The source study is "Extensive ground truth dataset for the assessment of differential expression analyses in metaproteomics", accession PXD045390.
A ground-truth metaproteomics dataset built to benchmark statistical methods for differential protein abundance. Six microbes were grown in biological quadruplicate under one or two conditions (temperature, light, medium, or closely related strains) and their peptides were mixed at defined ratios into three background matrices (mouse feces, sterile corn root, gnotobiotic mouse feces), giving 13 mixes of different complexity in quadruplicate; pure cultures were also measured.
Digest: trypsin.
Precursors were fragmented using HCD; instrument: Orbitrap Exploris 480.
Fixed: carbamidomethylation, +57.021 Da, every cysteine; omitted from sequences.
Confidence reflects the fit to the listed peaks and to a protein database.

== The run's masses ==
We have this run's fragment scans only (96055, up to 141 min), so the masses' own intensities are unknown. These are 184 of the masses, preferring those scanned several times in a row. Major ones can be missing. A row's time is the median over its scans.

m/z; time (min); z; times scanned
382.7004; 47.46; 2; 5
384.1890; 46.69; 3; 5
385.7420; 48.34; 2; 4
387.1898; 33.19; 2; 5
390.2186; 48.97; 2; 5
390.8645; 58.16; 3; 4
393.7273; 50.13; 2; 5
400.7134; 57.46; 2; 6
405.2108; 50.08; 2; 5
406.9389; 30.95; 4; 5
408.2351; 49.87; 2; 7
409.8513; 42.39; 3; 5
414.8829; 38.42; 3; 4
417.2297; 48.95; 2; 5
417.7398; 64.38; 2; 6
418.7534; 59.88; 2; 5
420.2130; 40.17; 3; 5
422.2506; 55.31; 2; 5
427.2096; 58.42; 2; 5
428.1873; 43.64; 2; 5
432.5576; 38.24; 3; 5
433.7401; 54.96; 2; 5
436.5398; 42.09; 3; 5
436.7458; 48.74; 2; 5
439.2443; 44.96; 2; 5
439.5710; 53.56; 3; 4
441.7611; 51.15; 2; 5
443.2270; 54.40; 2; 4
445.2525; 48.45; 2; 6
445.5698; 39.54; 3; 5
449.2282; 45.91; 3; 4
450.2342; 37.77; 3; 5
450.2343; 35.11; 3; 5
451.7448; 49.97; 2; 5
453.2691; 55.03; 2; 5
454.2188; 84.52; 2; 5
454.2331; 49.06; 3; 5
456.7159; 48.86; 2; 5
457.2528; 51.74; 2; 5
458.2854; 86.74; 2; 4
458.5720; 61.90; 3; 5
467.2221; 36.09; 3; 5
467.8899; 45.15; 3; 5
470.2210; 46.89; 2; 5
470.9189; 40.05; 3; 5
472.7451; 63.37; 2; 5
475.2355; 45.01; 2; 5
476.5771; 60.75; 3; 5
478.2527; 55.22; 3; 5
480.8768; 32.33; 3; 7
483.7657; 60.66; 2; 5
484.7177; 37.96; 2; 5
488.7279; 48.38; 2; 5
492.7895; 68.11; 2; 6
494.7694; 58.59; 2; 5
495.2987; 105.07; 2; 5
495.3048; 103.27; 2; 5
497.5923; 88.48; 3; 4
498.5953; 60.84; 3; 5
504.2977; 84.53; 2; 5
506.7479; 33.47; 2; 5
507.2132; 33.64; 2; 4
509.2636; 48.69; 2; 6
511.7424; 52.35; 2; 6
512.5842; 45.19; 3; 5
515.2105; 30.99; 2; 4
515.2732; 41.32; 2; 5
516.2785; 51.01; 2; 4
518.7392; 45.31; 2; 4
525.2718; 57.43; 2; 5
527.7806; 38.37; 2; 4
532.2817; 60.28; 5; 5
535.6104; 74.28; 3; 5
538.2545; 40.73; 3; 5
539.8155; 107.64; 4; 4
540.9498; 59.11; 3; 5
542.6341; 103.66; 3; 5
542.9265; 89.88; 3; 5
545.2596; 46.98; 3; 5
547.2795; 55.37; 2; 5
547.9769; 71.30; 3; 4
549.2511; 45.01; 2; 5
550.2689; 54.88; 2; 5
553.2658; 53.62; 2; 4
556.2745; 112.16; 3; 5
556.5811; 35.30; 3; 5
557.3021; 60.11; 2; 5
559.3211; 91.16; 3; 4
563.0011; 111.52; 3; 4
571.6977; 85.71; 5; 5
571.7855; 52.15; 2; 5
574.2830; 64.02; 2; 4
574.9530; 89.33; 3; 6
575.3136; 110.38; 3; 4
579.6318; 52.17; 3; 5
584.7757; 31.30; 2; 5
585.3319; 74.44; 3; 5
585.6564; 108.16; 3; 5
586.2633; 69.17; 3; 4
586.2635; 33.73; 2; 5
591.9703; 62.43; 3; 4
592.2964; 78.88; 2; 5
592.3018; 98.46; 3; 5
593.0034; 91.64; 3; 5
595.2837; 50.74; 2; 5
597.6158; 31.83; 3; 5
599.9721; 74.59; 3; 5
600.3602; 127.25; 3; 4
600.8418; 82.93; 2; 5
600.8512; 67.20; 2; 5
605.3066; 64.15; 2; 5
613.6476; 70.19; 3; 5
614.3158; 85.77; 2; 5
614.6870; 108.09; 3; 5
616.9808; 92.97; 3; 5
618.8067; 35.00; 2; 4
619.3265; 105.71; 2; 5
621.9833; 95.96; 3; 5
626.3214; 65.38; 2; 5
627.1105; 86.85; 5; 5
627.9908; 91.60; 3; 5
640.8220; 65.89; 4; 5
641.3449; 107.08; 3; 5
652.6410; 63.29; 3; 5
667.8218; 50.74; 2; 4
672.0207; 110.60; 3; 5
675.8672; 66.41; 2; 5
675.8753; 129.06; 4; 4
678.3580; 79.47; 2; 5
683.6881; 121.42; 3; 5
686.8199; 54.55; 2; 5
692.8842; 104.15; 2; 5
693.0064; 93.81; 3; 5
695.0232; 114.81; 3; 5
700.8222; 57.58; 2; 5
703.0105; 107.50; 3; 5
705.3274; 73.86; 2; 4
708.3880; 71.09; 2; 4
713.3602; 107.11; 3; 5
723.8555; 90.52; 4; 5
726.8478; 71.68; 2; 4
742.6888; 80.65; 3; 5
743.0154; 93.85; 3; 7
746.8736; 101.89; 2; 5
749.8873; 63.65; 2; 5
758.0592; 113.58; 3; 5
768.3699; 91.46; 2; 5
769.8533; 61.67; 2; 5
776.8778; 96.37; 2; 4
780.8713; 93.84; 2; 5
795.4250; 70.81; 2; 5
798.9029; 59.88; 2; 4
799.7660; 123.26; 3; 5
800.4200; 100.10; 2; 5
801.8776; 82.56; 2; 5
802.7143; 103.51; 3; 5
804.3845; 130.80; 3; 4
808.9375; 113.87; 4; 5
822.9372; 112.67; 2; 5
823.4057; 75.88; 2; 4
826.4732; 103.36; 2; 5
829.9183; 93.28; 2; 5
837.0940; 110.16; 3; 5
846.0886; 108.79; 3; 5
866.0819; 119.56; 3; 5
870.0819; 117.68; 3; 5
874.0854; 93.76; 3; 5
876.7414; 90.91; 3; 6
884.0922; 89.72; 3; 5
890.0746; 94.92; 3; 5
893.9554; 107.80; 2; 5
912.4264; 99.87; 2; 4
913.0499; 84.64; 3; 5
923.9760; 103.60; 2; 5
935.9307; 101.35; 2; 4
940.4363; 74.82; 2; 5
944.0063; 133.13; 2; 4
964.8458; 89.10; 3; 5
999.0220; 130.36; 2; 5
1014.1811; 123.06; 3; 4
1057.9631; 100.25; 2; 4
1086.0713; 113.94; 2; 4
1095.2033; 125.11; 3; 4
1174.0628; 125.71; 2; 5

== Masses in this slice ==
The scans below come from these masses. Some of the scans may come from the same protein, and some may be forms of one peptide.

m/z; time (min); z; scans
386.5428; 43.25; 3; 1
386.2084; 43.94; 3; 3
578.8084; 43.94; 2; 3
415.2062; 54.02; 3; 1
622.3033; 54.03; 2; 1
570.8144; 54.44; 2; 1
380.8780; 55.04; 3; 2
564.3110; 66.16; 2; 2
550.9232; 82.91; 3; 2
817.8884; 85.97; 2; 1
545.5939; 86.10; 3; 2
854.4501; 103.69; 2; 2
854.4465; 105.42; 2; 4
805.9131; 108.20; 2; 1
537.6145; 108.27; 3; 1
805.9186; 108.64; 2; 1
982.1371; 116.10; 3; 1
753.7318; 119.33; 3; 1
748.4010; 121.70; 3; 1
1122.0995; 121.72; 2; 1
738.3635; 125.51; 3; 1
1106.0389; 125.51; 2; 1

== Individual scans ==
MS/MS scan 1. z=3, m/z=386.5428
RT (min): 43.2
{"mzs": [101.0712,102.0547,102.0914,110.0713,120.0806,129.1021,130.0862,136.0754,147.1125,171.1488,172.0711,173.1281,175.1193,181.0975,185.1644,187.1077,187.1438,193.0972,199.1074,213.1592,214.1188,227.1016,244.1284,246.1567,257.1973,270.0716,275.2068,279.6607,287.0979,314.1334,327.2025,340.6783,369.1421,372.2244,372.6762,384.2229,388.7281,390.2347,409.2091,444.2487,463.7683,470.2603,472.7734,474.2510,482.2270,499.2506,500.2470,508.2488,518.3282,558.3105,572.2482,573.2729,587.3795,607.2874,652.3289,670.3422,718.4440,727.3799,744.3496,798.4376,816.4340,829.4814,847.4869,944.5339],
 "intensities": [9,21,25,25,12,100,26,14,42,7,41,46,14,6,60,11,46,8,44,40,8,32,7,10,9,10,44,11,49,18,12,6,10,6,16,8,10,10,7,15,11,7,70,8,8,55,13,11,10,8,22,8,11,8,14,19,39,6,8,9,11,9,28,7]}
Peak identities: 175.1193 (y1), 607.2874 (y5), 744.3496 (y6), 372.6762 (y6²⁺), 340.6783 (y6-CH4SO²⁺), 187.1438 (a2), 102.0547 (Imm-E), 110.0713 (Imm-H)
Rank 1: TLVVHEVM(ox)GR selected as M+1 0.30 / QAAIDQAEAIK 0.05
Protein: Pyrophosphate--fructose 6-phosphate 1-phosphotransferase (pfp, Q1ME18, Rhizobium johnstonii), if the peptide is right

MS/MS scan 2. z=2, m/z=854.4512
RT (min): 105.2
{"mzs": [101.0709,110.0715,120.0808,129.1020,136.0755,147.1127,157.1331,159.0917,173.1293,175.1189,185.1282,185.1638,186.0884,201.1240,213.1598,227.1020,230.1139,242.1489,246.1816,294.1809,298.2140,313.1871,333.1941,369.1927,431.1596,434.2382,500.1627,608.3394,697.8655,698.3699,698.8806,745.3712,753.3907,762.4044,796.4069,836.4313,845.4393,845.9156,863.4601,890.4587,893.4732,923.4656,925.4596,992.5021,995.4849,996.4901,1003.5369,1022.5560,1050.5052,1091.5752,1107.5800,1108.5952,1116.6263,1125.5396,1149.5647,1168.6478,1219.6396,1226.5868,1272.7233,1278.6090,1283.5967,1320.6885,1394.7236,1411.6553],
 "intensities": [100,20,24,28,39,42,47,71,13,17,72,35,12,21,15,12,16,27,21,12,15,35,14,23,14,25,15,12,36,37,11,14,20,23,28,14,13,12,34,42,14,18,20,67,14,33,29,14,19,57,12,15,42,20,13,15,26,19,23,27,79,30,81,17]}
Peak identities: 175.1189 (y1), 890.4587 (y8), 1003.5369 (y9), 1116.6263 (y10), 608.3394 (y11²⁺), 1272.7233 (y12), 845.4393 (precursor-H2O²⁺), 101.0709 (Imm-Q), 136.0755 (Imm-Y)
Rank 1: SGYQGVLLGDSIEITR 0.45 / SGYQGVLIGDSIEITR 0.20 / SGYQGVLIGDSLEITR 0.20
Protein: Pyrophosphate--fructose 6-phosphate 1-phosphotransferase (pfp, Q1ME18, Rhizobium johnstonii)
Looks chimeric with: ISWTQVETGSAITWK (2+, m/z 853.94): 147.1127 (y1), 201.1240 (b2), 333.1941 (y2), 434.2382 (y3), 863.4601 (y8), 992.5021 (y9), 1091.5752 (y10), 1219.6396 (y11), 1320.6885 (y12)

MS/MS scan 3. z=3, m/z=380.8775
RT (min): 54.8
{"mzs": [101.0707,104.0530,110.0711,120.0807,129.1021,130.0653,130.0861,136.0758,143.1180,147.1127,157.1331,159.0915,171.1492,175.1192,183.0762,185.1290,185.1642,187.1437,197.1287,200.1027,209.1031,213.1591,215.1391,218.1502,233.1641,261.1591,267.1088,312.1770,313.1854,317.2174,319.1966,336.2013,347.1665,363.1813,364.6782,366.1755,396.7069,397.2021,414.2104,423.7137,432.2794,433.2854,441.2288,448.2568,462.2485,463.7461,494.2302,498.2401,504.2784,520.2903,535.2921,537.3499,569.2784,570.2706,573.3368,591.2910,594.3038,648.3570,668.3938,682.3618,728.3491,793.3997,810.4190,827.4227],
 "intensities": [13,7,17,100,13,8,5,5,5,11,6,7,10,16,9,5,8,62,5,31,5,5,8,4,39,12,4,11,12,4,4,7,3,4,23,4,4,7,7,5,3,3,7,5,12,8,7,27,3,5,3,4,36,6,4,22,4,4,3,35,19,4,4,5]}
Peak identities: 175.1192 (y1), 363.1813 (y3), 462.2485 (y4), 591.2910 (y5), 728.3491 (y6), 364.6782 (y6²⁺), 827.4227 (y7), 414.2104 (y7²⁺), 463.7461 (y8²⁺), 520.2903 (y9²⁺), 215.1391 (b2), 197.1287 (b2-H2O), 187.1437 (a2), 336.2013 (VVH internal), 366.1755 (VHE internal), 104.0530 (Imm-M), 110.0711 (Imm-H)
Rank 1: TLVVHEVMGR 0.99
Protein: Pyrophosphate--fructose 6-phosphate 1-phosphotransferase (pfp, Q1ME18, Rhizobium johnstonii)

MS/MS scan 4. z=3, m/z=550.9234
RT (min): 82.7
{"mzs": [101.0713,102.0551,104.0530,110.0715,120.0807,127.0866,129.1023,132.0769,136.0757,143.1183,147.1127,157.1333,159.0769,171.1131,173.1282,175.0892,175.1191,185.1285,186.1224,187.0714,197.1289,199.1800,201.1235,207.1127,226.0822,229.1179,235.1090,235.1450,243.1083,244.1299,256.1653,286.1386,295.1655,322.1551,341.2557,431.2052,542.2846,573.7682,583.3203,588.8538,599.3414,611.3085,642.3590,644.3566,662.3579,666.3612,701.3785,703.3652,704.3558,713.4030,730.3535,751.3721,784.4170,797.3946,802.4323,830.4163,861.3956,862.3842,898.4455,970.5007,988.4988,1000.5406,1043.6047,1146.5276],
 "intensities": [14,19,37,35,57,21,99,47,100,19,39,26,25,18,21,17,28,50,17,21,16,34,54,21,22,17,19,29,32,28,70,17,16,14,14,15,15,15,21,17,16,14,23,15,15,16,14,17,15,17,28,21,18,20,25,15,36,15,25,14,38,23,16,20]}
Peak identities: 147.1127 (y1), 583.3203 (y5), 730.3535 (y6), 861.3956 (y7), 431.2052 (y7²⁺), 1146.5276 (y10), 573.7682 (y10²⁺), 243.1083 (b2), 129.1023 (y1-H2O), 666.3612 (y6-CH4SO), 797.3946 (y7-CH4SO), 226.0822 (b2-NH3), 286.1386 (DGL internal), 101.0713 (Imm-Q), 104.0530 (Imm-M), 110.0715 (Imm-H), 136.0757 (Imm-Y)
Rank 1: NQYVDGLMM(ox)DAHLK 0.90
Protein: Pyrophosphate--fructose 6-phosphate 1-phosphotransferase (pfp, Q1ME18, Rhizobium johnstonii)

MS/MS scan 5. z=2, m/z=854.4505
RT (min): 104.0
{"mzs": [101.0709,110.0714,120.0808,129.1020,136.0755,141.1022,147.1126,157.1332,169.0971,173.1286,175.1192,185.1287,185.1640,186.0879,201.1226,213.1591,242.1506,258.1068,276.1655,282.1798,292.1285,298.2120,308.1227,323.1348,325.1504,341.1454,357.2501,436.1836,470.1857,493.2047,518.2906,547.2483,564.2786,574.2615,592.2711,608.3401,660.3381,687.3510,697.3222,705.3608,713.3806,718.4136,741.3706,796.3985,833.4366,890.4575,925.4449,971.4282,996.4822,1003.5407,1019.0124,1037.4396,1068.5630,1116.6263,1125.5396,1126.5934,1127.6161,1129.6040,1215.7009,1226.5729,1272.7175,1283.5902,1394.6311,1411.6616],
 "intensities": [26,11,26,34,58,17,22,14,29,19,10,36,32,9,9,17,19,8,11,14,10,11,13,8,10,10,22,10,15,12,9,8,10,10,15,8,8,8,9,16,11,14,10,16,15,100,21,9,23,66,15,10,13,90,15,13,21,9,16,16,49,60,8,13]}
Peak identities: 175.1192 (y1), 276.1655 (y2), 518.2906 (y4), 718.4136 (y6), 833.4366 (y7), 890.4575 (y8), 1003.5407 (y9), 1116.6263 (y10), 1215.7009 (y11), 1272.7175 (y12), 308.1227 (b3), 436.1836 (b4), 493.2047 (b5), 592.2711 (b6), 705.3608 (b7), 574.2615 (b6-H2O), 687.3510 (b7-H2O), 564.2786 (a6), 173.1286 (SI-CO internal), 185.1640 (VL-CO internal), 186.0879 (QG internal), 201.1226 (SI internal), 213.1591 (VL internal), 292.1285 (YQ internal), 101.0709 (Imm-Q), 136.0755 (Imm-Y)
Rank 1: SGYQGVLLGDSIEITR 0.50 / SGYQGVLIGDSIEITR 0.25 / SGYQGVLIGDSLEITR 0.25
Protein: Pyrophosphate--fructose 6-phosphate 1-phosphotransferase (pfp, Q1ME18, Rhizobium johnstonii)
Looks chimeric with: IALQGTEAEGMSNLFK (2+, m/z 854.93): 147.1126 (y1), 185.1287 (b2), 298.2120 (b3), 608.3401 (y5), 713.3806 (b7), 796.3985 (y7), 925.4449 (y8), 996.4822 (y9), 1226.5729 (y11), 1283.5902 (y12), 1411.6616 (y13)

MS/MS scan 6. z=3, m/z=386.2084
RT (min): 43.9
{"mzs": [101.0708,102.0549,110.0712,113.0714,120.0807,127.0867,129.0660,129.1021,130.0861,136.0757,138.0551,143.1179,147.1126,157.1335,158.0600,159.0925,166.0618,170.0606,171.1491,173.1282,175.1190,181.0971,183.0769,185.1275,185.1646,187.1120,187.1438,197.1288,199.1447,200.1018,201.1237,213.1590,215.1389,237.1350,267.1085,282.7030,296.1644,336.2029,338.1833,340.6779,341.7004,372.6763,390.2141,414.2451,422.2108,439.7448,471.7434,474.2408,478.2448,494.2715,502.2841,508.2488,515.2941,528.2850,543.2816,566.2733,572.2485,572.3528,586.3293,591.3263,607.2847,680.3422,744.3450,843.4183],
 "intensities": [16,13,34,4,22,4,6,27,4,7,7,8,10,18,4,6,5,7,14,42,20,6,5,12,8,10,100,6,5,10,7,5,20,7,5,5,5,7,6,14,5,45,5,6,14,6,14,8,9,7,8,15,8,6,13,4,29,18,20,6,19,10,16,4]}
Against scan 3, this peptide measures about 15.99 Da heavier. Recurring here: that scan's b2 and y1. Shifted by that mass, divided by the ion's charge: that scan's y4 to 478.2448, y5 to 607.2847, y6 to 744.3450, y6²⁺ to 372.6763, y7 to 843.4183.
Peak identities: 175.1190 (y1), 478.2448 (y4), 607.2847 (y5), 744.3450 (y6), 372.6763 (y6²⁺), 843.4183 (y7), 422.2108 (y7²⁺), 471.7434 (y8²⁺), 528.2850 (y9²⁺), 215.1389 (b2), 414.2451 (y4-CH4SO), 680.3422 (y6-CH4SO), 340.6779 (y6-CH4SO²⁺), 390.2141 (y7-CH4SO²⁺), 439.7448 (y8-CH4SO²⁺), 197.1288 (b2-H2O), 187.1438 (a2), 336.2029 (VVH internal), 102.0549 (Imm-E), 110.0712 (Imm-H)
Rank 1: TLVVHEVM(ox)GR 0.99
Protein: Pyrophosphate--fructose 6-phosphate 1-phosphotransferase (pfp, Q1ME18, Rhizobium johnstonii)

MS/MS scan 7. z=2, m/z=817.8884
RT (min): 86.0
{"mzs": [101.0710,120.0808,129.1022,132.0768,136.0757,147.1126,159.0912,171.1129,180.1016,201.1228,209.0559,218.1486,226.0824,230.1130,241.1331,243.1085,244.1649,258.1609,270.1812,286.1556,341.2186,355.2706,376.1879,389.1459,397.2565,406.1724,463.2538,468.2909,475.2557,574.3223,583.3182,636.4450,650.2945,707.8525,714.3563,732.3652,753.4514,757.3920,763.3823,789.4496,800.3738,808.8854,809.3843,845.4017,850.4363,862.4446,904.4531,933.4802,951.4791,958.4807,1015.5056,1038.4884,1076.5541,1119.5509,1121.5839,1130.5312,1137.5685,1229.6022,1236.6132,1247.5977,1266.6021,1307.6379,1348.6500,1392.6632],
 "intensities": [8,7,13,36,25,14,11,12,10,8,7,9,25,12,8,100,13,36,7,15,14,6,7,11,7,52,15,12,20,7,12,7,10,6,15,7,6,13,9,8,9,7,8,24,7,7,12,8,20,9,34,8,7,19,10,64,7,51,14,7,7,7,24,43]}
Against scan 4, the neutral mass is about 15.99 Da lighter. The peaks in common include that scan's b2, y1 and y5. Shifted by that mass: that scan's y6 to 714.3563, y7 to 845.4017, y10 to 1130.5312.
Peak identities: 147.1126 (y1), 397.2565 (y3), 468.2909 (y4), 583.3182 (y5), 714.3563 (y6), 845.4017 (y7), 958.4807 (y8), 1015.5056 (y9), 1130.5312 (y10), 1229.6022 (y11), 1392.6632 (y12), 243.1085 (b2), 406.1724 (b3), 129.1022 (y1-H2O), 226.0824 (b2-NH3), 389.1459 (b3-NH3), 808.8854 (precursor-H2O²⁺), 171.1129 (GL internal), 101.0710 (Imm-Q), 136.0757 (Imm-Y), 809.3843 (precursor-H2O²⁺+i)
Rank 1: NQYVDGLMMDAHLK 0.99
Protein: Pyrophosphate--fructose 6-phosphate 1-phosphotransferase (pfp, Q1ME18, Rhizobium johnstonii)

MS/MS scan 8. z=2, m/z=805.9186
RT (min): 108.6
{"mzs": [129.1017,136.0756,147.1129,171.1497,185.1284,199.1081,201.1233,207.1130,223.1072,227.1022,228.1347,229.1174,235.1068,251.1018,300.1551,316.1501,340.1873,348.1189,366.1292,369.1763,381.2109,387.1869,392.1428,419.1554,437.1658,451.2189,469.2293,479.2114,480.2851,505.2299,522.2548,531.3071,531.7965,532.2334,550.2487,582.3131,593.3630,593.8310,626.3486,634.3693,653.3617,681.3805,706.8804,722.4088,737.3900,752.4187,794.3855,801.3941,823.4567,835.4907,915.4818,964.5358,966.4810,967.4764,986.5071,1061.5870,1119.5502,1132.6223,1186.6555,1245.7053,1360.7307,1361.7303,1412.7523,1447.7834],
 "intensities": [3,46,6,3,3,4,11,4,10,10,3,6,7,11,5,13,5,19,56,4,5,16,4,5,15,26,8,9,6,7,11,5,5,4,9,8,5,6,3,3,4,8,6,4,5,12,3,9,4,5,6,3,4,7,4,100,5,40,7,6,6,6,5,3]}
Peak identities: 147.1129 (y1), 381.2109 (y3), 480.2851 (y4), 593.3630 (y5), 722.4088 (y6), 835.4907 (y7), 964.5358 (y8), 1061.5870 (y9), 1132.6223 (y10), 1245.7053 (y11), 1360.7307 (y12), 1447.7834 (y13), 251.1018 (b2), 366.1292 (b3), 479.2114 (b4), 550.2487 (b5), 129.1017 (y1-H2O), 348.1189 (b3-H2O), 532.2334 (b5-H2O), 223.1072 (a2), 451.2189 (a4), 522.2548 (a5), 185.1284 (IA internal), 199.1081 (PE-CO internal), 201.1233 (DI-CO internal), 207.1130 (AY-CO internal), 227.1022 (PE internal), 229.1174 (DI internal), 235.1068 (AY internal), 300.1551 (DIA internal), 316.1501 (SDI internal), 340.1873 (PEL internal), 387.1869 (SDIA internal), 469.2293 (PELE internal), 582.3131 (PELEI internal), 681.3805 (PELEIV internal), 136.0756 (Imm-Y), 1361.7303 (y12+i)
Rank 1: YSDIAPELEIVAYK 0.99
Protein: Pyrophosphate--fructose 6-phosphate 1-phosphotransferase (pfp, Q1ME18, Rhizobium johnstonii)

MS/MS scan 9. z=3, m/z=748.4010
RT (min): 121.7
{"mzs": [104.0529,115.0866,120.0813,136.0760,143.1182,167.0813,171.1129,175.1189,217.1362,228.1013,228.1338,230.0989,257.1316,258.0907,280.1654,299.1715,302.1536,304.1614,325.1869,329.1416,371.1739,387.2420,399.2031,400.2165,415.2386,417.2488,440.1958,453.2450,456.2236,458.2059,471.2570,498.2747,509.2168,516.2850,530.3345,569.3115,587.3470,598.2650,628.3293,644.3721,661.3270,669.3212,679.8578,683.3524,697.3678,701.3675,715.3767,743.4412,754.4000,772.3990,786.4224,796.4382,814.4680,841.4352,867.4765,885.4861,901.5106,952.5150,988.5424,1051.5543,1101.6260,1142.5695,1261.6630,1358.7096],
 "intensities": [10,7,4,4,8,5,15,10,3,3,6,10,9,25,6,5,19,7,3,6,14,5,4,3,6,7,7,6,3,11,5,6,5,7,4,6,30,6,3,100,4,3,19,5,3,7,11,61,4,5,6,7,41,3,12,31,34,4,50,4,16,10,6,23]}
Peak identities: 175.1189 (y1), 304.1614 (y2), 417.2488 (y3), 530.3345 (y4), 587.3470 (y5), 644.3721 (y6), 743.4412 (y7), 901.5106 (y9), 988.5424 (y10), 1101.6260 (y11), 1261.6630 (y12), 1358.7096 (y13), 679.8578 (y13²⁺), 715.3767 (y14²⁺), 171.1129 (b2), 302.1536 (b3), 415.2386 (b4), 516.2850 (b5), 701.3675 (b8), 885.4861 (b10), 1142.5695 (b12), 400.2165 (y3-NH3), 498.2747 (b5-H2O), 569.3115 (b6-H2O), 683.3524 (b8-H2O), 796.4382 (b9-H2O), 867.4765 (b10-H2O), 143.1182 (a2), 387.2420 (a4), 228.1338 (GGL internal), 258.0907 (PC internal), 299.1715 (AGGL internal), 371.1739 (PCL internal), 458.2059 (PCLS internal), 104.0529 (Imm-M)
Rank 1: VAMLTAGGLAPCLSSAVGGLIER 0.99
Protein: Pyrophosphate--fructose 6-phosphate 1-phosphotransferase (pfp, Q1ME18, Rhizobium johnstonii)

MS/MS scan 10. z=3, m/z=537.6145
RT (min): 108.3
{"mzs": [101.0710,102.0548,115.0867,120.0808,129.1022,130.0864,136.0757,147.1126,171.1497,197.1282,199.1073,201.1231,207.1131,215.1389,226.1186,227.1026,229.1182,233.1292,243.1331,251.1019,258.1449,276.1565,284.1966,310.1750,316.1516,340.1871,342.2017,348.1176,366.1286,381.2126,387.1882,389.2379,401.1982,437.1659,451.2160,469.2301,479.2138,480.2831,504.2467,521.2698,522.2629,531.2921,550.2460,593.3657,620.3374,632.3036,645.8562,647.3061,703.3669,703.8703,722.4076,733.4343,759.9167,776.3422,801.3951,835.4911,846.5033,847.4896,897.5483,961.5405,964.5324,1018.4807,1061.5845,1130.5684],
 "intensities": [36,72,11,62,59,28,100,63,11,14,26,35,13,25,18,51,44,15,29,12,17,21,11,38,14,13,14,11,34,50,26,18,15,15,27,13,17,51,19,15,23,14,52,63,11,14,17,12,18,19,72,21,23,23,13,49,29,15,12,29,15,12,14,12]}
Same neutral mass as scan 8, in a different charge state and at about the same time. Shared peaks include that scan's y1, y3, y4, y5, y6, y7, y8 and y9.
Peak identities: 147.1126 (y1), 310.1750 (y2), 381.2126 (y3), 480.2831 (y4), 593.3657 (y5), 722.4076 (y6), 835.4911 (y7), 964.5324 (y8), 1061.5845 (y9), 531.2921 (y9²⁺), 251.1019 (b2), 366.1286 (b3), 479.2138 (b4), 550.2460 (b5), 647.3061 (b6), 776.3422 (b7), 1018.4807 (b9), 129.1022 (y1-H2O), 130.0864 (y1-NH3), 348.1176 (b3-H2O), 451.2160 (a4), 199.1073 (PE-CO internal), 201.1231 (DI-CO internal), 215.1389 (EL-CO internal), 227.1026 (PE internal), 229.1182 (DI internal), 243.1331 (EL internal), 284.1966 (IVA internal), 316.1516 (SDI internal), 340.1871 (PEL internal), 342.2017 (EIV internal), 387.1882 (SDIA internal), 469.2301 (PELE internal), 102.0548 (Imm-E), 136.0757 (Imm-Y)
Rank 1: YSDIAPELEIVAYK 0.99
Protein: Pyrophosphate--fructose 6-phosphate 1-phosphotransferase (pfp, Q1ME18, Rhizobium johnstonii)

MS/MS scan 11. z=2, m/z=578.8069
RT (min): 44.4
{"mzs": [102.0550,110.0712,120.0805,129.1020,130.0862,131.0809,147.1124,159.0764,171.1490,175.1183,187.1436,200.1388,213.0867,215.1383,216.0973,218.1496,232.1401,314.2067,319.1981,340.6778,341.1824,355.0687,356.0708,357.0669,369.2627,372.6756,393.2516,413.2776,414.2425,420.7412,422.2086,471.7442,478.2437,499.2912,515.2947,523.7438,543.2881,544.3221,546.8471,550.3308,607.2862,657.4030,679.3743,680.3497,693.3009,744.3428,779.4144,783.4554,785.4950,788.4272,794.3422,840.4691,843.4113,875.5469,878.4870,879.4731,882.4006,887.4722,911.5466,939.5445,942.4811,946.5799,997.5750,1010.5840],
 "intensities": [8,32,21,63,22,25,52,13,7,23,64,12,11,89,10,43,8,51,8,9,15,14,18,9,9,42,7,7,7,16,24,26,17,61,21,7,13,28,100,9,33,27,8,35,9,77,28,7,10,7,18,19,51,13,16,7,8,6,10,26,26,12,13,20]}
The same neutral mass as scan 6, in a different charge state and at about the same time. Shared peaks include that scan's y1, y4, y5, y6, y6²⁺, y7, y7²⁺ and y8²⁺.
Peak identities: 175.1183 (y1), 232.1401 (y2), 478.2437 (y4), 607.2862 (y5), 744.3428 (y6), 372.6756 (y6²⁺), 843.4113 (y7), 422.2086 (y7²⁺), 942.4811 (y8), 471.7442 (y8²⁺), 215.1383 (b2), 314.2067 (b3), 413.2776 (b4), 550.3308 (b5), 679.3743 (b6), 414.2425 (y4-CH4SO), 543.2881 (y5-CH4SO), 680.3497 (y6-CH4SO), 340.6778 (y6-CH4SO²⁺), 779.4144 (y7-CH4SO), 878.4870 (y8-CH4SO), 187.1436 (a2), 102.0550 (Imm-E), 110.0712 (Imm-H)
Rank 1: TLVVHEVM(ox)GR 0.90
Protein: Pyrophosphate--fructose 6-phosphate 1-phosphotransferase (pfp, Q1ME18, Rhizobium johnstonii)
Looks chimeric with: VLRPAM(ox)VGVAK (2+, m/z 578.85): 147.1124 (y1), 218.1496 (y2), 369.2627 (b3), 783.4554 (b7), 788.4272 (y8), 840.4691 (b8), 939.5445 (b9), 1010.5840 (b10)

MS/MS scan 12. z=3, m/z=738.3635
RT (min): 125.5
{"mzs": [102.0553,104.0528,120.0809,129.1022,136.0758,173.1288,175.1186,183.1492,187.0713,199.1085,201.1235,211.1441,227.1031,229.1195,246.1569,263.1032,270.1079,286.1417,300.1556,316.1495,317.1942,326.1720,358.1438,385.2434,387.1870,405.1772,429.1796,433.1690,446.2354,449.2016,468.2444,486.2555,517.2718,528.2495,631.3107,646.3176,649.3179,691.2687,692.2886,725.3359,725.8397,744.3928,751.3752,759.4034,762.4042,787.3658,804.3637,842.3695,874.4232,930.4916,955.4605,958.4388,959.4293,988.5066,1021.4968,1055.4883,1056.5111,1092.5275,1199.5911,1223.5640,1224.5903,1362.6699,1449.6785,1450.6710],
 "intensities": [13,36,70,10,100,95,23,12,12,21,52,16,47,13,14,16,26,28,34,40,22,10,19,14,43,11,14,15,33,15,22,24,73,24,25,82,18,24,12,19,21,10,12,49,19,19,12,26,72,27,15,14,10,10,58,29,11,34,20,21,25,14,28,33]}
Peak identities: 175.1186 (y1), 246.1569 (y2), 317.1942 (y3), 446.2354 (y4), 517.2718 (y5), 646.3176 (y6), 759.4034 (y7), 874.4232 (y8), 1021.4968 (y9), 1092.5275 (y10), 1223.5640 (y11), 1449.6785 (y13), 725.3359 (y13²⁺), 201.1235 (b2), 316.1495 (b3), 387.1870 (b4), 486.2555 (b5), 649.3179 (b6), 762.4042 (b7), 988.5066 (b9), 468.2444 (b5-H2O), 631.3107 (b6-H2O), 744.3928 (b7-H2O), 173.1288 (a2), 183.1492 (LP-CO internal), 187.0713 (DA internal), 199.1085 (PE-CO internal), 211.1441 (LP internal), 227.1031 (PE internal), 229.1195 (ID internal), 263.1032 (FD internal), 286.1417 (DAV internal), 300.1556 (IDA internal), 358.1438 (PEM internal), 429.1796 (PEMA internal), 449.2016 (DAVY internal), 102.0553 (Imm-E), 104.0528 (Imm-M), 120.0809 (Imm-F), 136.0758 (Imm-Y), 725.8397 (y13²⁺+i), 1450.6710 (y13+i)
Rank 1: SIDAVYLPEMAFDLEAEAAR selected as M+2 0.99
Protein: Pyrophosphate--fructose 6-phosphate 1-phosphotransferase (pfp, Q1ME18, Rhizobium johnstonii)

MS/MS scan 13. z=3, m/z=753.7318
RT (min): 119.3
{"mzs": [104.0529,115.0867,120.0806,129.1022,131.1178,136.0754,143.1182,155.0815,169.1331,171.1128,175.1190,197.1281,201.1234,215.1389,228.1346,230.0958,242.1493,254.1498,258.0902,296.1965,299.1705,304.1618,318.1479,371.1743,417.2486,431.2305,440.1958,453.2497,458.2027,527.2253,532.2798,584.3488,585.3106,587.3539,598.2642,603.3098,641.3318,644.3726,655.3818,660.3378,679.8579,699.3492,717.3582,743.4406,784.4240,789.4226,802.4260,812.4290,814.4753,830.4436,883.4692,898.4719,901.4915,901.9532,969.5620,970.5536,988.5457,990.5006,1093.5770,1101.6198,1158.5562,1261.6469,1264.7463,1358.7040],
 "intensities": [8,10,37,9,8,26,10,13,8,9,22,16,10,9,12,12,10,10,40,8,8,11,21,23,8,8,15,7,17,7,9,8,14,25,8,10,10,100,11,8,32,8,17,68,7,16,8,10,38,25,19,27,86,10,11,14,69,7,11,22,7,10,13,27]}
Against scan 9, this peptide measures about 15.99 Da heavier. Recurring here: that scan's y3, y5, y6, y7, y10, y11, y12 and y13²⁺. Shifted by that mass: scan 9's b3 to 318.1479, b4 to 431.2305, b5 to 532.2798, b8 to 717.3582, b10 to 901.4915.
Peak identities: 175.1190 (y1), 304.1618 (y2), 417.2486 (y3), 587.3539 (y5), 644.3726 (y6), 743.4406 (y7), 814.4753 (y8), 988.5457 (y10), 1101.6198 (y11), 1261.6469 (y12), 679.8579 (y13²⁺), 171.1128 (b2), 318.1479 (b3), 431.2305 (b4), 532.2798 (b5), 603.3098 (b6), 660.3378 (b7), 717.3582 (b8), 830.4436 (b9), 901.4915 (b10), 1158.5562 (b12), 254.1498 (b3-CH4SO), 585.3106 (b6-H2O), 699.3492 (b8-H2O), 812.4290 (b9-H2O), 883.4692 (b10-H2O), 143.1182 (a2), 197.1281 (LT-H2O internal), 201.1234 (LS internal), 215.1389 (LT internal), 228.1346 (GGL internal), 230.0958 (PC-CO internal), 242.1493 (GLA internal), 258.0902 (PC internal), 299.1705 (AGGL internal), 371.1743 (PCL internal), 104.0529 (Imm-M)
Rank 1: VAM(ox)LTAGGLAPCLSSAVGGLIER 0.99
Protein: Pyrophosphate--fructose 6-phosphate 1-phosphotransferase (pfp, Q1ME18, Rhizobium johnstonii)

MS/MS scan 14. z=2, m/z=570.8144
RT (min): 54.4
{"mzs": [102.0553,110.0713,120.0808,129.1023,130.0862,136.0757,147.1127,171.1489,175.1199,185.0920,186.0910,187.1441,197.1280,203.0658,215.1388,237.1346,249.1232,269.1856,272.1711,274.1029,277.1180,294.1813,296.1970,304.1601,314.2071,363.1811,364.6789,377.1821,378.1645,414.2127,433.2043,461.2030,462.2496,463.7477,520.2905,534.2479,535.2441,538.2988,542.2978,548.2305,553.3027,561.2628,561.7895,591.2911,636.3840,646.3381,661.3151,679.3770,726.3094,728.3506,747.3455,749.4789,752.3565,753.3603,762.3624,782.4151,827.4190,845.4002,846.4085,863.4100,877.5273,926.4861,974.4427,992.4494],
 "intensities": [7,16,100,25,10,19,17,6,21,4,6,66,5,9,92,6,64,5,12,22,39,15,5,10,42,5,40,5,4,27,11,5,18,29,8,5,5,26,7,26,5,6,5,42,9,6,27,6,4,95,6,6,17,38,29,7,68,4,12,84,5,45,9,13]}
Same neutral mass as scan 3, at another charge and at about the same time. Shared peaks include scan 3's y4, y5, y6, y6²⁺, y7, y7²⁺, y8²⁺ and y9²⁺.
Peak identities: 175.1199 (y1), 363.1811 (y3), 462.2496 (y4), 591.2911 (y5), 728.3506 (y6), 364.6789 (y6²⁺), 827.4190 (y7), 414.2127 (y7²⁺), 926.4861 (y8), 463.7477 (y8²⁺), 520.2905 (y9²⁺), 215.1388 (b2), 314.2071 (b3), 679.3770 (b6), 197.1280 (b2-H2O), 296.1970 (b3-H2O), 187.1441 (a2), 237.1346 (VH internal), 102.0553 (Imm-E), 110.0713 (Imm-H)
Rank 1: TLVVHEVMGR 0.99
Protein: Pyrophosphate--fructose 6-phosphate 1-phosphotransferase (pfp, Q1ME18, Rhizobium johnstonii)
Looks chimeric with: FETTIDEER (2+, m/z 570.27): 277.1180 (b2), 304.1601 (y2), 378.1645 (b3), 433.2043 (y3), 548.2305 (y4), 661.3151 (y5), 762.3624 (y6), 863.4100 (y7), 992.4494 (y8)

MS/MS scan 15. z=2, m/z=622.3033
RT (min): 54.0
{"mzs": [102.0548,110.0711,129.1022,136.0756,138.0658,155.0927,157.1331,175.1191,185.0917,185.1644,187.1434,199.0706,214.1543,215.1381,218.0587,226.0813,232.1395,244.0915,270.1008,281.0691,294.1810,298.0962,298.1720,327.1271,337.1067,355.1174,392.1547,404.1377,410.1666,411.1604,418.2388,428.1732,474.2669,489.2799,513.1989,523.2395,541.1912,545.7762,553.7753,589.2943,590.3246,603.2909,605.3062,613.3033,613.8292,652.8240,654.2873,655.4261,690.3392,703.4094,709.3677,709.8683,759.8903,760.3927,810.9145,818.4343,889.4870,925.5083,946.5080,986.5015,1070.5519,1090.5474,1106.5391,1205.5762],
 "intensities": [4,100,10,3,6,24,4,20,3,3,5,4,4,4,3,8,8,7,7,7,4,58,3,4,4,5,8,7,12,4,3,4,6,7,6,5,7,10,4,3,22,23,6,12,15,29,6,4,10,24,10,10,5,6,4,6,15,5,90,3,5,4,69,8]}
Peak identities: 175.1191 (y1), 418.2388 (y4), 489.2799 (y5), 590.3246 (y6), 703.4094 (y7), 889.4870 (y8), 946.5080 (y9), 1106.5391 (y10), 553.7753 (y10²⁺), 298.0962 (b2), 355.1174 (b3), 541.1912 (b4), 654.2873 (b5), 337.1067 (b3-H2O), 270.1008 (a2), 327.1271 (a3), 513.1989 (a4), 613.3033 (precursor-H2O²⁺), 187.1434 (LT-CO internal), 215.1381 (LT internal), 218.0587 (CG internal), 404.1377 (CGW internal), 110.0711 (Imm-H)
Rank 1: HCGWLTAATAR 0.99
Protein: Pyrophosphate--fructose 6-phosphate 1-phosphotransferase (pfp, Q1ME18, Rhizobium johnstonii)
Looks chimeric with: ENTTIVDGSGAKTDIEGR (3+, m/z 621.64): 232.1395 (y2), 244.0915 (b2), 474.2669 (y4), 589.2943 (y5), 690.3392 (y6), 818.4343 (y7), 1090.5474 (y11), 1205.5762 (y12)

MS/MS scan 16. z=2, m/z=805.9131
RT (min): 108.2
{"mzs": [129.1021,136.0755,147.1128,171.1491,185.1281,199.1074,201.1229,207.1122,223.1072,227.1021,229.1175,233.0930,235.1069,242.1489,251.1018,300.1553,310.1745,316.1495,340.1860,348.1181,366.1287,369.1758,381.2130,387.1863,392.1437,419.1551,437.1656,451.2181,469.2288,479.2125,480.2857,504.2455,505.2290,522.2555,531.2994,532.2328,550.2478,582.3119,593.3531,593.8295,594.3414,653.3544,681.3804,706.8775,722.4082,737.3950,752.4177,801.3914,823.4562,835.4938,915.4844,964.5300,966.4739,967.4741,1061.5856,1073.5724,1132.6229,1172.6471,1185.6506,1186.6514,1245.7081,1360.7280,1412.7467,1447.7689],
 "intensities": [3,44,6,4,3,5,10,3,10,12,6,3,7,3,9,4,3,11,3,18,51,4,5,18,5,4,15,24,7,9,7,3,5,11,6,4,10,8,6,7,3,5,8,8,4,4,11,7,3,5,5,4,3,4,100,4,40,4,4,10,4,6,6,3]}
The same neutral mass as scan 10, at another charge and at about the same time. Shared peaks include that scan's y2, y3, y4, y6, y7, y8, y9 and y9²⁺.
Peak identities: 147.1128 (y1), 310.1745 (y2), 381.2130 (y3), 480.2857 (y4), 722.4082 (y6), 835.4938 (y7), 964.5300 (y8), 1061.5856 (y9), 531.2994 (y9²⁺), 1132.6229 (y10), 1245.7081 (y11), 1360.7280 (y12), 1447.7689 (y13), 251.1018 (b2), 366.1287 (b3), 479.2125 (b4), 550.2478 (b5), 129.1021 (y1-H2O), 233.0930 (b2-H2O), 348.1181 (b3-H2O), 532.2328 (b5-H2O), 223.1072 (a2), 451.2181 (a4), 522.2555 (a5), 185.1281 (IA internal), 199.1074 (PE-CO internal), 201.1229 (DI-CO internal), 207.1122 (AY-CO internal), 227.1021 (PE internal), 229.1175 (DI internal), 235.1069 (AY internal), 300.1553 (DIA internal), 316.1495 (SDI internal), 340.1860 (PEL internal), 387.1863 (SDIA internal), 469.2288 (PELE internal), 582.3119 (PELEI internal), 681.3804 (PELEIV internal), 136.0755 (Imm-Y)
Rank 1: YSDIAPELEIVAYK 0.90
Protein: Pyrophosphate--fructose 6-phosphate 1-phosphotransferase (pfp, Q1ME18, Rhizobium johnstonii)

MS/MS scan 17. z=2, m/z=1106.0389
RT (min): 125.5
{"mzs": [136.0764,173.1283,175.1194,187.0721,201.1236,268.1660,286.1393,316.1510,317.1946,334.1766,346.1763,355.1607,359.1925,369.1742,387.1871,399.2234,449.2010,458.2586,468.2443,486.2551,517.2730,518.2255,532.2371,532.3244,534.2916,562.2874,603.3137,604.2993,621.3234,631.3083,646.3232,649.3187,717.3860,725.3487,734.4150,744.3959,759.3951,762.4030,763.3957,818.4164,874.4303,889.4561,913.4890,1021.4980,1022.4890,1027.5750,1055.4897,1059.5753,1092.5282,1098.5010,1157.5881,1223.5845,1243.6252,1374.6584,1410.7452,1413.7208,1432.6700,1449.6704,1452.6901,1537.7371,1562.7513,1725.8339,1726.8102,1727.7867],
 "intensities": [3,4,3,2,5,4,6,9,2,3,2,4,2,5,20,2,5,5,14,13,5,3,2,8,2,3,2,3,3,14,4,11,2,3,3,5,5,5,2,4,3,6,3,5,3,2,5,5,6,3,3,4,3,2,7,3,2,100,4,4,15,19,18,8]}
Peak identities: 175.1194 (y1), 317.1946 (y3), 517.2730 (y5), 646.3232 (y6), 759.3951 (y7), 874.4303 (y8), 1021.4980 (y9), 1092.5282 (y10), 1223.5845 (y11), 1449.6704 (y13), 725.3487 (y13²⁺), 1562.7513 (y14), 1725.8339 (y15), 201.1236 (b2), 316.1510 (b3), 387.1871 (b4), 486.2551 (b5), 649.3187 (b6), 762.4030 (b7), 1452.6901 (b13), 369.1742 (b4-H2O), 468.2443 (b5-H2O), 631.3083 (b6-H2O), 744.3959 (b7-H2O), 173.1283 (a2), 359.1925 (a4), 458.2586 (a5), 621.3234 (a6), 734.4150 (a7), 187.0721 (DA internal), 286.1393 (DAV internal), 334.1766 (AVY internal), 399.2234 (IDAV internal), 449.2010 (DAVY internal), 136.0764 (Imm-Y)
Rank 1: SIDAVYLPEMAFDLEAEAAR 0.99
Protein: Pyrophosphate--fructose 6-phosphate 1-phosphotransferase (pfp, Q1ME18, Rhizobium johnstonii)

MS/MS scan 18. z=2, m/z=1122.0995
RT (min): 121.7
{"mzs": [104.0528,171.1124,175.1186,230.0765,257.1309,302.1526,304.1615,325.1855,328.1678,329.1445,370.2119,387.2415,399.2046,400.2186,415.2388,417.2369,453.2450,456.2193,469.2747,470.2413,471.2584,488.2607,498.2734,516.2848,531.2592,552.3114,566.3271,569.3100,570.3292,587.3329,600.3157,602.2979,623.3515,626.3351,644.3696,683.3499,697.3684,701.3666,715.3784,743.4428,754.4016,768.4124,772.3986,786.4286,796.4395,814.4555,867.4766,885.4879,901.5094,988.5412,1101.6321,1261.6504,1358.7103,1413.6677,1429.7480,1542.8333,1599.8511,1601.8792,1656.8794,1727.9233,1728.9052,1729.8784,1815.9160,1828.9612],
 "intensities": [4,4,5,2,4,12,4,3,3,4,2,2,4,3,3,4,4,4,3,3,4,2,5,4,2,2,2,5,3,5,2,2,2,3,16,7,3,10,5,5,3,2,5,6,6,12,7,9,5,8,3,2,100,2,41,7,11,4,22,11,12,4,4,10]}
The same neutral mass as scan 9, at another charge and at about the same time. The peaks in common include that scan's y6, y7, y9, y10, y11, y12, y13 and y14²⁺.
Peak identities: 175.1186 (y1), 304.1615 (y2), 644.3696 (y6), 743.4428 (y7), 901.5094 (y9), 988.5412 (y10), 1101.6321 (y11), 1261.6504 (y12), 1358.7103 (y13), 1429.7480 (y14), 715.3784 (y14²⁺), 1542.8333 (y15), 1656.8794 (y17), 1727.9233 (y18), 1828.9612 (y19), 171.1124 (b2), 302.1526 (b3), 415.2388 (b4), 516.2848 (b5), 701.3666 (b8), 814.4555 (b9), 885.4879 (b10), 400.2186 (y3-NH3), 570.3292 (y5-NH3), 498.2734 (b5-H2O), 569.3100 (b6-H2O), 626.3351 (b7-H2O), 683.3499 (b8-H2O), 796.4395 (b9-H2O), 867.4766 (b10-H2O), 387.2415 (a4), 104.0528 (Imm-M)
Rank 1: VAMLTAGGLAPCLSSAVGGLIER 0.99
Protein: Pyrophosphate--fructose 6-phosphate 1-phosphotransferase (pfp, Q1ME18, Rhizobium johnstonii)

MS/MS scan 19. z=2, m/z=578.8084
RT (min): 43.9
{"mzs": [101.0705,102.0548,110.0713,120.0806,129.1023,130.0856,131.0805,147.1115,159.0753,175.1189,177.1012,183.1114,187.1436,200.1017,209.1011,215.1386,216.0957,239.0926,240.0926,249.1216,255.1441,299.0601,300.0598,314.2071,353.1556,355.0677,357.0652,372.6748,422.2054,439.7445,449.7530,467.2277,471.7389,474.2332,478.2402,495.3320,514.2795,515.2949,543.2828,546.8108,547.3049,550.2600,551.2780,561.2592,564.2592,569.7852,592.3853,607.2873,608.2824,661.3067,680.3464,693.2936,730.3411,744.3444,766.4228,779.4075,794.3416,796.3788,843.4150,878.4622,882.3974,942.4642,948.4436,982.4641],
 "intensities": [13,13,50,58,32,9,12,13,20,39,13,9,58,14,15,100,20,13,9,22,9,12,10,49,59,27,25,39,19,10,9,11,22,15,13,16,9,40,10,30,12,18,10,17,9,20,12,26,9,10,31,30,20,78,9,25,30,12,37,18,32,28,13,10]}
The same neutral mass as scan 6, at another charge and at about the same time. Shared peaks include that scan's y1, y4, y5, y6, y6²⁺, y7, y7²⁺ and y8²⁺.
Peak identities: 175.1189 (y1), 478.2402 (y4), 607.2873 (y5), 744.3444 (y6), 372.6748 (y6²⁺), 843.4150 (y7), 422.2054 (y7²⁺), 942.4642 (y8), 471.7389 (y8²⁺), 215.1386 (b2), 314.2071 (b3), 680.3464 (y6-CH4SO), 439.7445 (y8-CH4SO²⁺), 187.1436 (a2), 546.8108 (precursor-CH4SO²⁺), 102.0548 (Imm-E), 110.0713 (Imm-H)
Rank 1: TLVVHEVM(ox)GR 0.99
Protein: Pyrophosphate--fructose 6-phosphate 1-phosphotransferase (pfp, Q1ME18, Rhizobium johnstonii)

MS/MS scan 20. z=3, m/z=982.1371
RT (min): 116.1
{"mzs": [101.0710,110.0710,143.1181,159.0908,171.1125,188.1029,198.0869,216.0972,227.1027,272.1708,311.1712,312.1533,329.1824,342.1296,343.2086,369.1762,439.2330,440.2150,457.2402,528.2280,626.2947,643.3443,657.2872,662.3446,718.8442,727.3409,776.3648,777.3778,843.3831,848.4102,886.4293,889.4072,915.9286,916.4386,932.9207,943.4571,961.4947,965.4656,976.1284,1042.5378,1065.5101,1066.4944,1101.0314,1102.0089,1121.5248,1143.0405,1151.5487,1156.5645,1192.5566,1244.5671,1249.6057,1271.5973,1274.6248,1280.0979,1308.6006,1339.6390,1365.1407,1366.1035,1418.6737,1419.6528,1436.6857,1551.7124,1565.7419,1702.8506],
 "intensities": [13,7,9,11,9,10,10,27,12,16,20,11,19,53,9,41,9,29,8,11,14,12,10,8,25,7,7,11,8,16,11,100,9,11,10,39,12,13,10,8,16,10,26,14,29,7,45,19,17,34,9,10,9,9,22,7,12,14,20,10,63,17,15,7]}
Peak identities: 272.1708 (y2), 343.2086 (y3), 643.3443 (y6), 943.4571 (y9), 1042.5378 (y10), 1156.5645 (y11), 1271.5973 (y12), 1418.6737 (y13), 1565.7419 (y14), 915.9286 (y17²⁺), 965.4656 (y18²⁺), 1065.5101 (y20²⁺), 1101.0314 (y21²⁺), 1244.5671 (y23²⁺), 1280.0979 (y24²⁺), 1308.6006 (y25²⁺), 1365.1407 (y26²⁺), 216.0972 (b2), 329.1824 (b3), 457.2402 (b5), 886.4293 (b9), 1151.5487 (b22²⁺), 843.3831 (y15-NH3²⁺), 1143.0405 (y22-NH3²⁺), 198.0869 (b2-H2O), 311.1712 (b3-H2O), 312.1533 (b3-NH3), 369.1762 (b4-NH3), 439.2330 (b5-H2O), 440.2150 (b5-NH3), 626.2947 (b6-NH3), 727.3409 (b7-NH3), 101.0710 (a1), 188.1029 (a2), 976.1284 (precursor-H2O³⁺), 143.1181 (LG-CO internal), 171.1125 (LG internal), 110.0710 (Imm-H), 159.0908 (Imm-W)
Rank 1: QSLGAWTAAEVGAHFFDNVGNEQTAAPR 0.99
Protein: Pyrophosphate--fructose 6-phosphate 1-phosphotransferase (pfp, Q1ME18, Rhizobium johnstonii)
Looks chimeric with: VSPEDPFACLADEASLSR (2+, m/z 982.45): 528.2280 (b5), 662.3446 (y6), 777.3778 (y7), 848.4102 (y8), 961.4947 (y9), 1121.5248 (y10), 1192.5566 (y11), 1436.6857 (y13), 1551.7124 (y14)

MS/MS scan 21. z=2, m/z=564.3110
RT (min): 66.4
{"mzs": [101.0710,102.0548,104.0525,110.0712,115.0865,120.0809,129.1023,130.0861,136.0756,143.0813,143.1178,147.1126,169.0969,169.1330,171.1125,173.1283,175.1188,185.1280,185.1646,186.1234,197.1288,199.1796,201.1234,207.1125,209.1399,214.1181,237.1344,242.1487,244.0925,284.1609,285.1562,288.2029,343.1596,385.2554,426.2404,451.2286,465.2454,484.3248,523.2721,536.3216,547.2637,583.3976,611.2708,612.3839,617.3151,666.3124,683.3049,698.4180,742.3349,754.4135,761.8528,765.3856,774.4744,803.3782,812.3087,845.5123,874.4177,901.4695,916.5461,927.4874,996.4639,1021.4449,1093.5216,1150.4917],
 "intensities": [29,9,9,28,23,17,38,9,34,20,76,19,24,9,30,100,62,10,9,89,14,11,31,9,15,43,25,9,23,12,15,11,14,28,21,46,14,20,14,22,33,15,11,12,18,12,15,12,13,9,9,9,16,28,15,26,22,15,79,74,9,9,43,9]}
Peak identities: 175.1188 (y1), 288.2029 (y2), 385.2554 (y3), 484.3248 (y4), 583.3976 (y5), 698.4180 (y6), 927.4874 (y8), 201.1234 (b2), 173.1283 (a2)
Rank 1: TVDNDVVPIR 0.90
Protein: Pyrophosphate--fructose 6-phosphate 1-phosphotransferase (pfp, Q1ME18, Rhizobium johnstonii)
Looks chimeric with: AAVDQLPAIECPNHR (3+, m/z 564.28): 143.0813 (b2), 242.1487 (b3), 523.2721 (y4), 683.3049 (y5), 996.4639 (y8), 1093.5216 (y9)

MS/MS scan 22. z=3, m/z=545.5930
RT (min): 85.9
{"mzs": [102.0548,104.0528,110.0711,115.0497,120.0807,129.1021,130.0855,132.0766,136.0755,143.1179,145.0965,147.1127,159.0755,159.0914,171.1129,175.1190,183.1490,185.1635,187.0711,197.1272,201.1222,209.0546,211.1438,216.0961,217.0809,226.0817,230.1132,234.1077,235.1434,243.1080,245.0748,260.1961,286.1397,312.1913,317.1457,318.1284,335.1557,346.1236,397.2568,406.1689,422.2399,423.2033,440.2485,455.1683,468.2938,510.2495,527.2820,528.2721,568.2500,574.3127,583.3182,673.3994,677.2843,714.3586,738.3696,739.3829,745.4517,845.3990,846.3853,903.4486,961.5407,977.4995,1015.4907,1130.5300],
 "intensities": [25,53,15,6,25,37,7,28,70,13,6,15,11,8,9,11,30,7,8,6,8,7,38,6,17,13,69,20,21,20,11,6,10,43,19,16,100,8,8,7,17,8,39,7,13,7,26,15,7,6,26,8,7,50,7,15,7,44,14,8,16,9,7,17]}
The same neutral mass as scan 7, in a different charge state and at about the same time. The peaks in common include that scan's b3, y1, y3, y4, y5, y6, y7 and y10.
Peak identities: 147.1127 (y1), 260.1961 (y2), 397.2568 (y3), 468.2938 (y4), 583.3182 (y5), 714.3586 (y6), 845.3990 (y7), 423.2033 (y7²⁺), 1130.5300 (y10), 243.1080 (b2), 406.1689 (b3), 677.2843 (b6), 129.1021 (y1-H2O), 130.0855 (y1-NH3), 226.0817 (b2-NH3), 286.1397 (DGL internal), 455.1683 (MDAH internal), 104.0528 (Imm-M), 110.0711 (Imm-H), 136.0755 (Imm-Y)
Rank 1: NQYVDGLMMDAHLK 0.99
Protein: Pyrophosphate--fructose 6-phosphate 1-phosphotransferase (pfp, Q1ME18, Rhizobium johnstonii)

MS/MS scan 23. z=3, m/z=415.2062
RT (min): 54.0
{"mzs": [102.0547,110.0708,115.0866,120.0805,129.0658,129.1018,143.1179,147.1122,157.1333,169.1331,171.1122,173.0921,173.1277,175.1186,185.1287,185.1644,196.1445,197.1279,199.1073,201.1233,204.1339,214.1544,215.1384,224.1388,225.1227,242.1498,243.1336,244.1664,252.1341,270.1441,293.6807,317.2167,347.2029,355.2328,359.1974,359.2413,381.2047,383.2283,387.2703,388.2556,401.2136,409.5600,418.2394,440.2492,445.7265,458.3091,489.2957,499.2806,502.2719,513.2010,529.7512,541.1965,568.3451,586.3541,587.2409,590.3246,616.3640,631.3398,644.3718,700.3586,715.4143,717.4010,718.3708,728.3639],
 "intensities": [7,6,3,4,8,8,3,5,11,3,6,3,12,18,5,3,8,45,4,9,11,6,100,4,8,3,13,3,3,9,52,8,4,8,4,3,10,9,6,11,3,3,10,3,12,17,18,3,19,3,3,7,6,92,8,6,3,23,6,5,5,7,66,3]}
The same neutral mass as scan 15, at another charge and at about the same time. The peaks in common include scan 15's b4, y1, y4 and y6.
Peak identities: 175.1186 (y1), 347.2029 (y3), 418.2394 (y4), 590.3246 (y6), 541.1965 (b4), 401.2136 (y4-NH3), 513.2010 (a4), 110.0708 (Imm-H)
Rank 1: HCGWLTAATAR 0.90
Protein: Pyrophosphate--fructose 6-phosphate 1-phosphotransferase (pfp, Q1ME18, Rhizobium johnstonii)

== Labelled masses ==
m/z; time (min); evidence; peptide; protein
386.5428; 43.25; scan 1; TLVVHEVM(ox)GR selected as M+1 (only a guess); pfp, if the peptide is right
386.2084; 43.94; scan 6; TLVVHEVM(ox)GR; pfp
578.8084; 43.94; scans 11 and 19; TLVVHEVM(ox)GR; pfp
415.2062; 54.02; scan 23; HCGWLTAATAR; pfp
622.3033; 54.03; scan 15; HCGWLTAATAR; pfp
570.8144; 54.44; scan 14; TLVVHEVMGR; pfp
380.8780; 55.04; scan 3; TLVVHEVMGR; pfp
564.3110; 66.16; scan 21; TVDNDVVPIR; pfp
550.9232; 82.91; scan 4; NQYVDGLMM(ox)DAHLK; pfp
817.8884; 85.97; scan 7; NQYVDGLMMDAHLK; pfp
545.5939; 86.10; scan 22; NQYVDGLMMDAHLK; pfp
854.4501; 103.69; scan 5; SGYQGVLLGDSIEITR (I or L uncertain); pfp
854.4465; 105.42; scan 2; SGYQGVLLGDSIEITR (I or L uncertain); pfp
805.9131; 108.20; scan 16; YSDIAPELEIVAYK; pfp
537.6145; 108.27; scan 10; YSDIAPELEIVAYK; pfp
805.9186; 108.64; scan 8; YSDIAPELEIVAYK; pfp
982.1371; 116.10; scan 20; QSLGAWTAAEVGAHFFDNVGNEQTAAPR; pfp
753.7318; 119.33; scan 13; VAM(ox)LTAGGLAPCLSSAVGGLIER; pfp
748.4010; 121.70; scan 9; VAMLTAGGLAPCLSSAVGGLIER; pfp
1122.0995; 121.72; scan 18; VAMLTAGGLAPCLSSAVGGLIER; pfp
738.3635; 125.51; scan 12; SIDAVYLPEMAFDLEAEAAR selected as M+2; pfp
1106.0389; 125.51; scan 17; SIDAVYLPEMAFDLEAEAAR; pfp

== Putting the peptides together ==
- Scans 2, 3, 4, 5, 6, 7, 8, 9, 10, 11, 12, 13, 14, 15, 16, 17, 18, 19, 20, 21, 22 and 23: 9 peptides of Pyrophosphate--fructose 6-phosphate 1-phosphotransferase (pfp, Q1ME18, Rhizobium johnstonii). These scans cover residues 6-58, 150-208 and 217-250 of its 403 residues. Scan 1 may belong here too.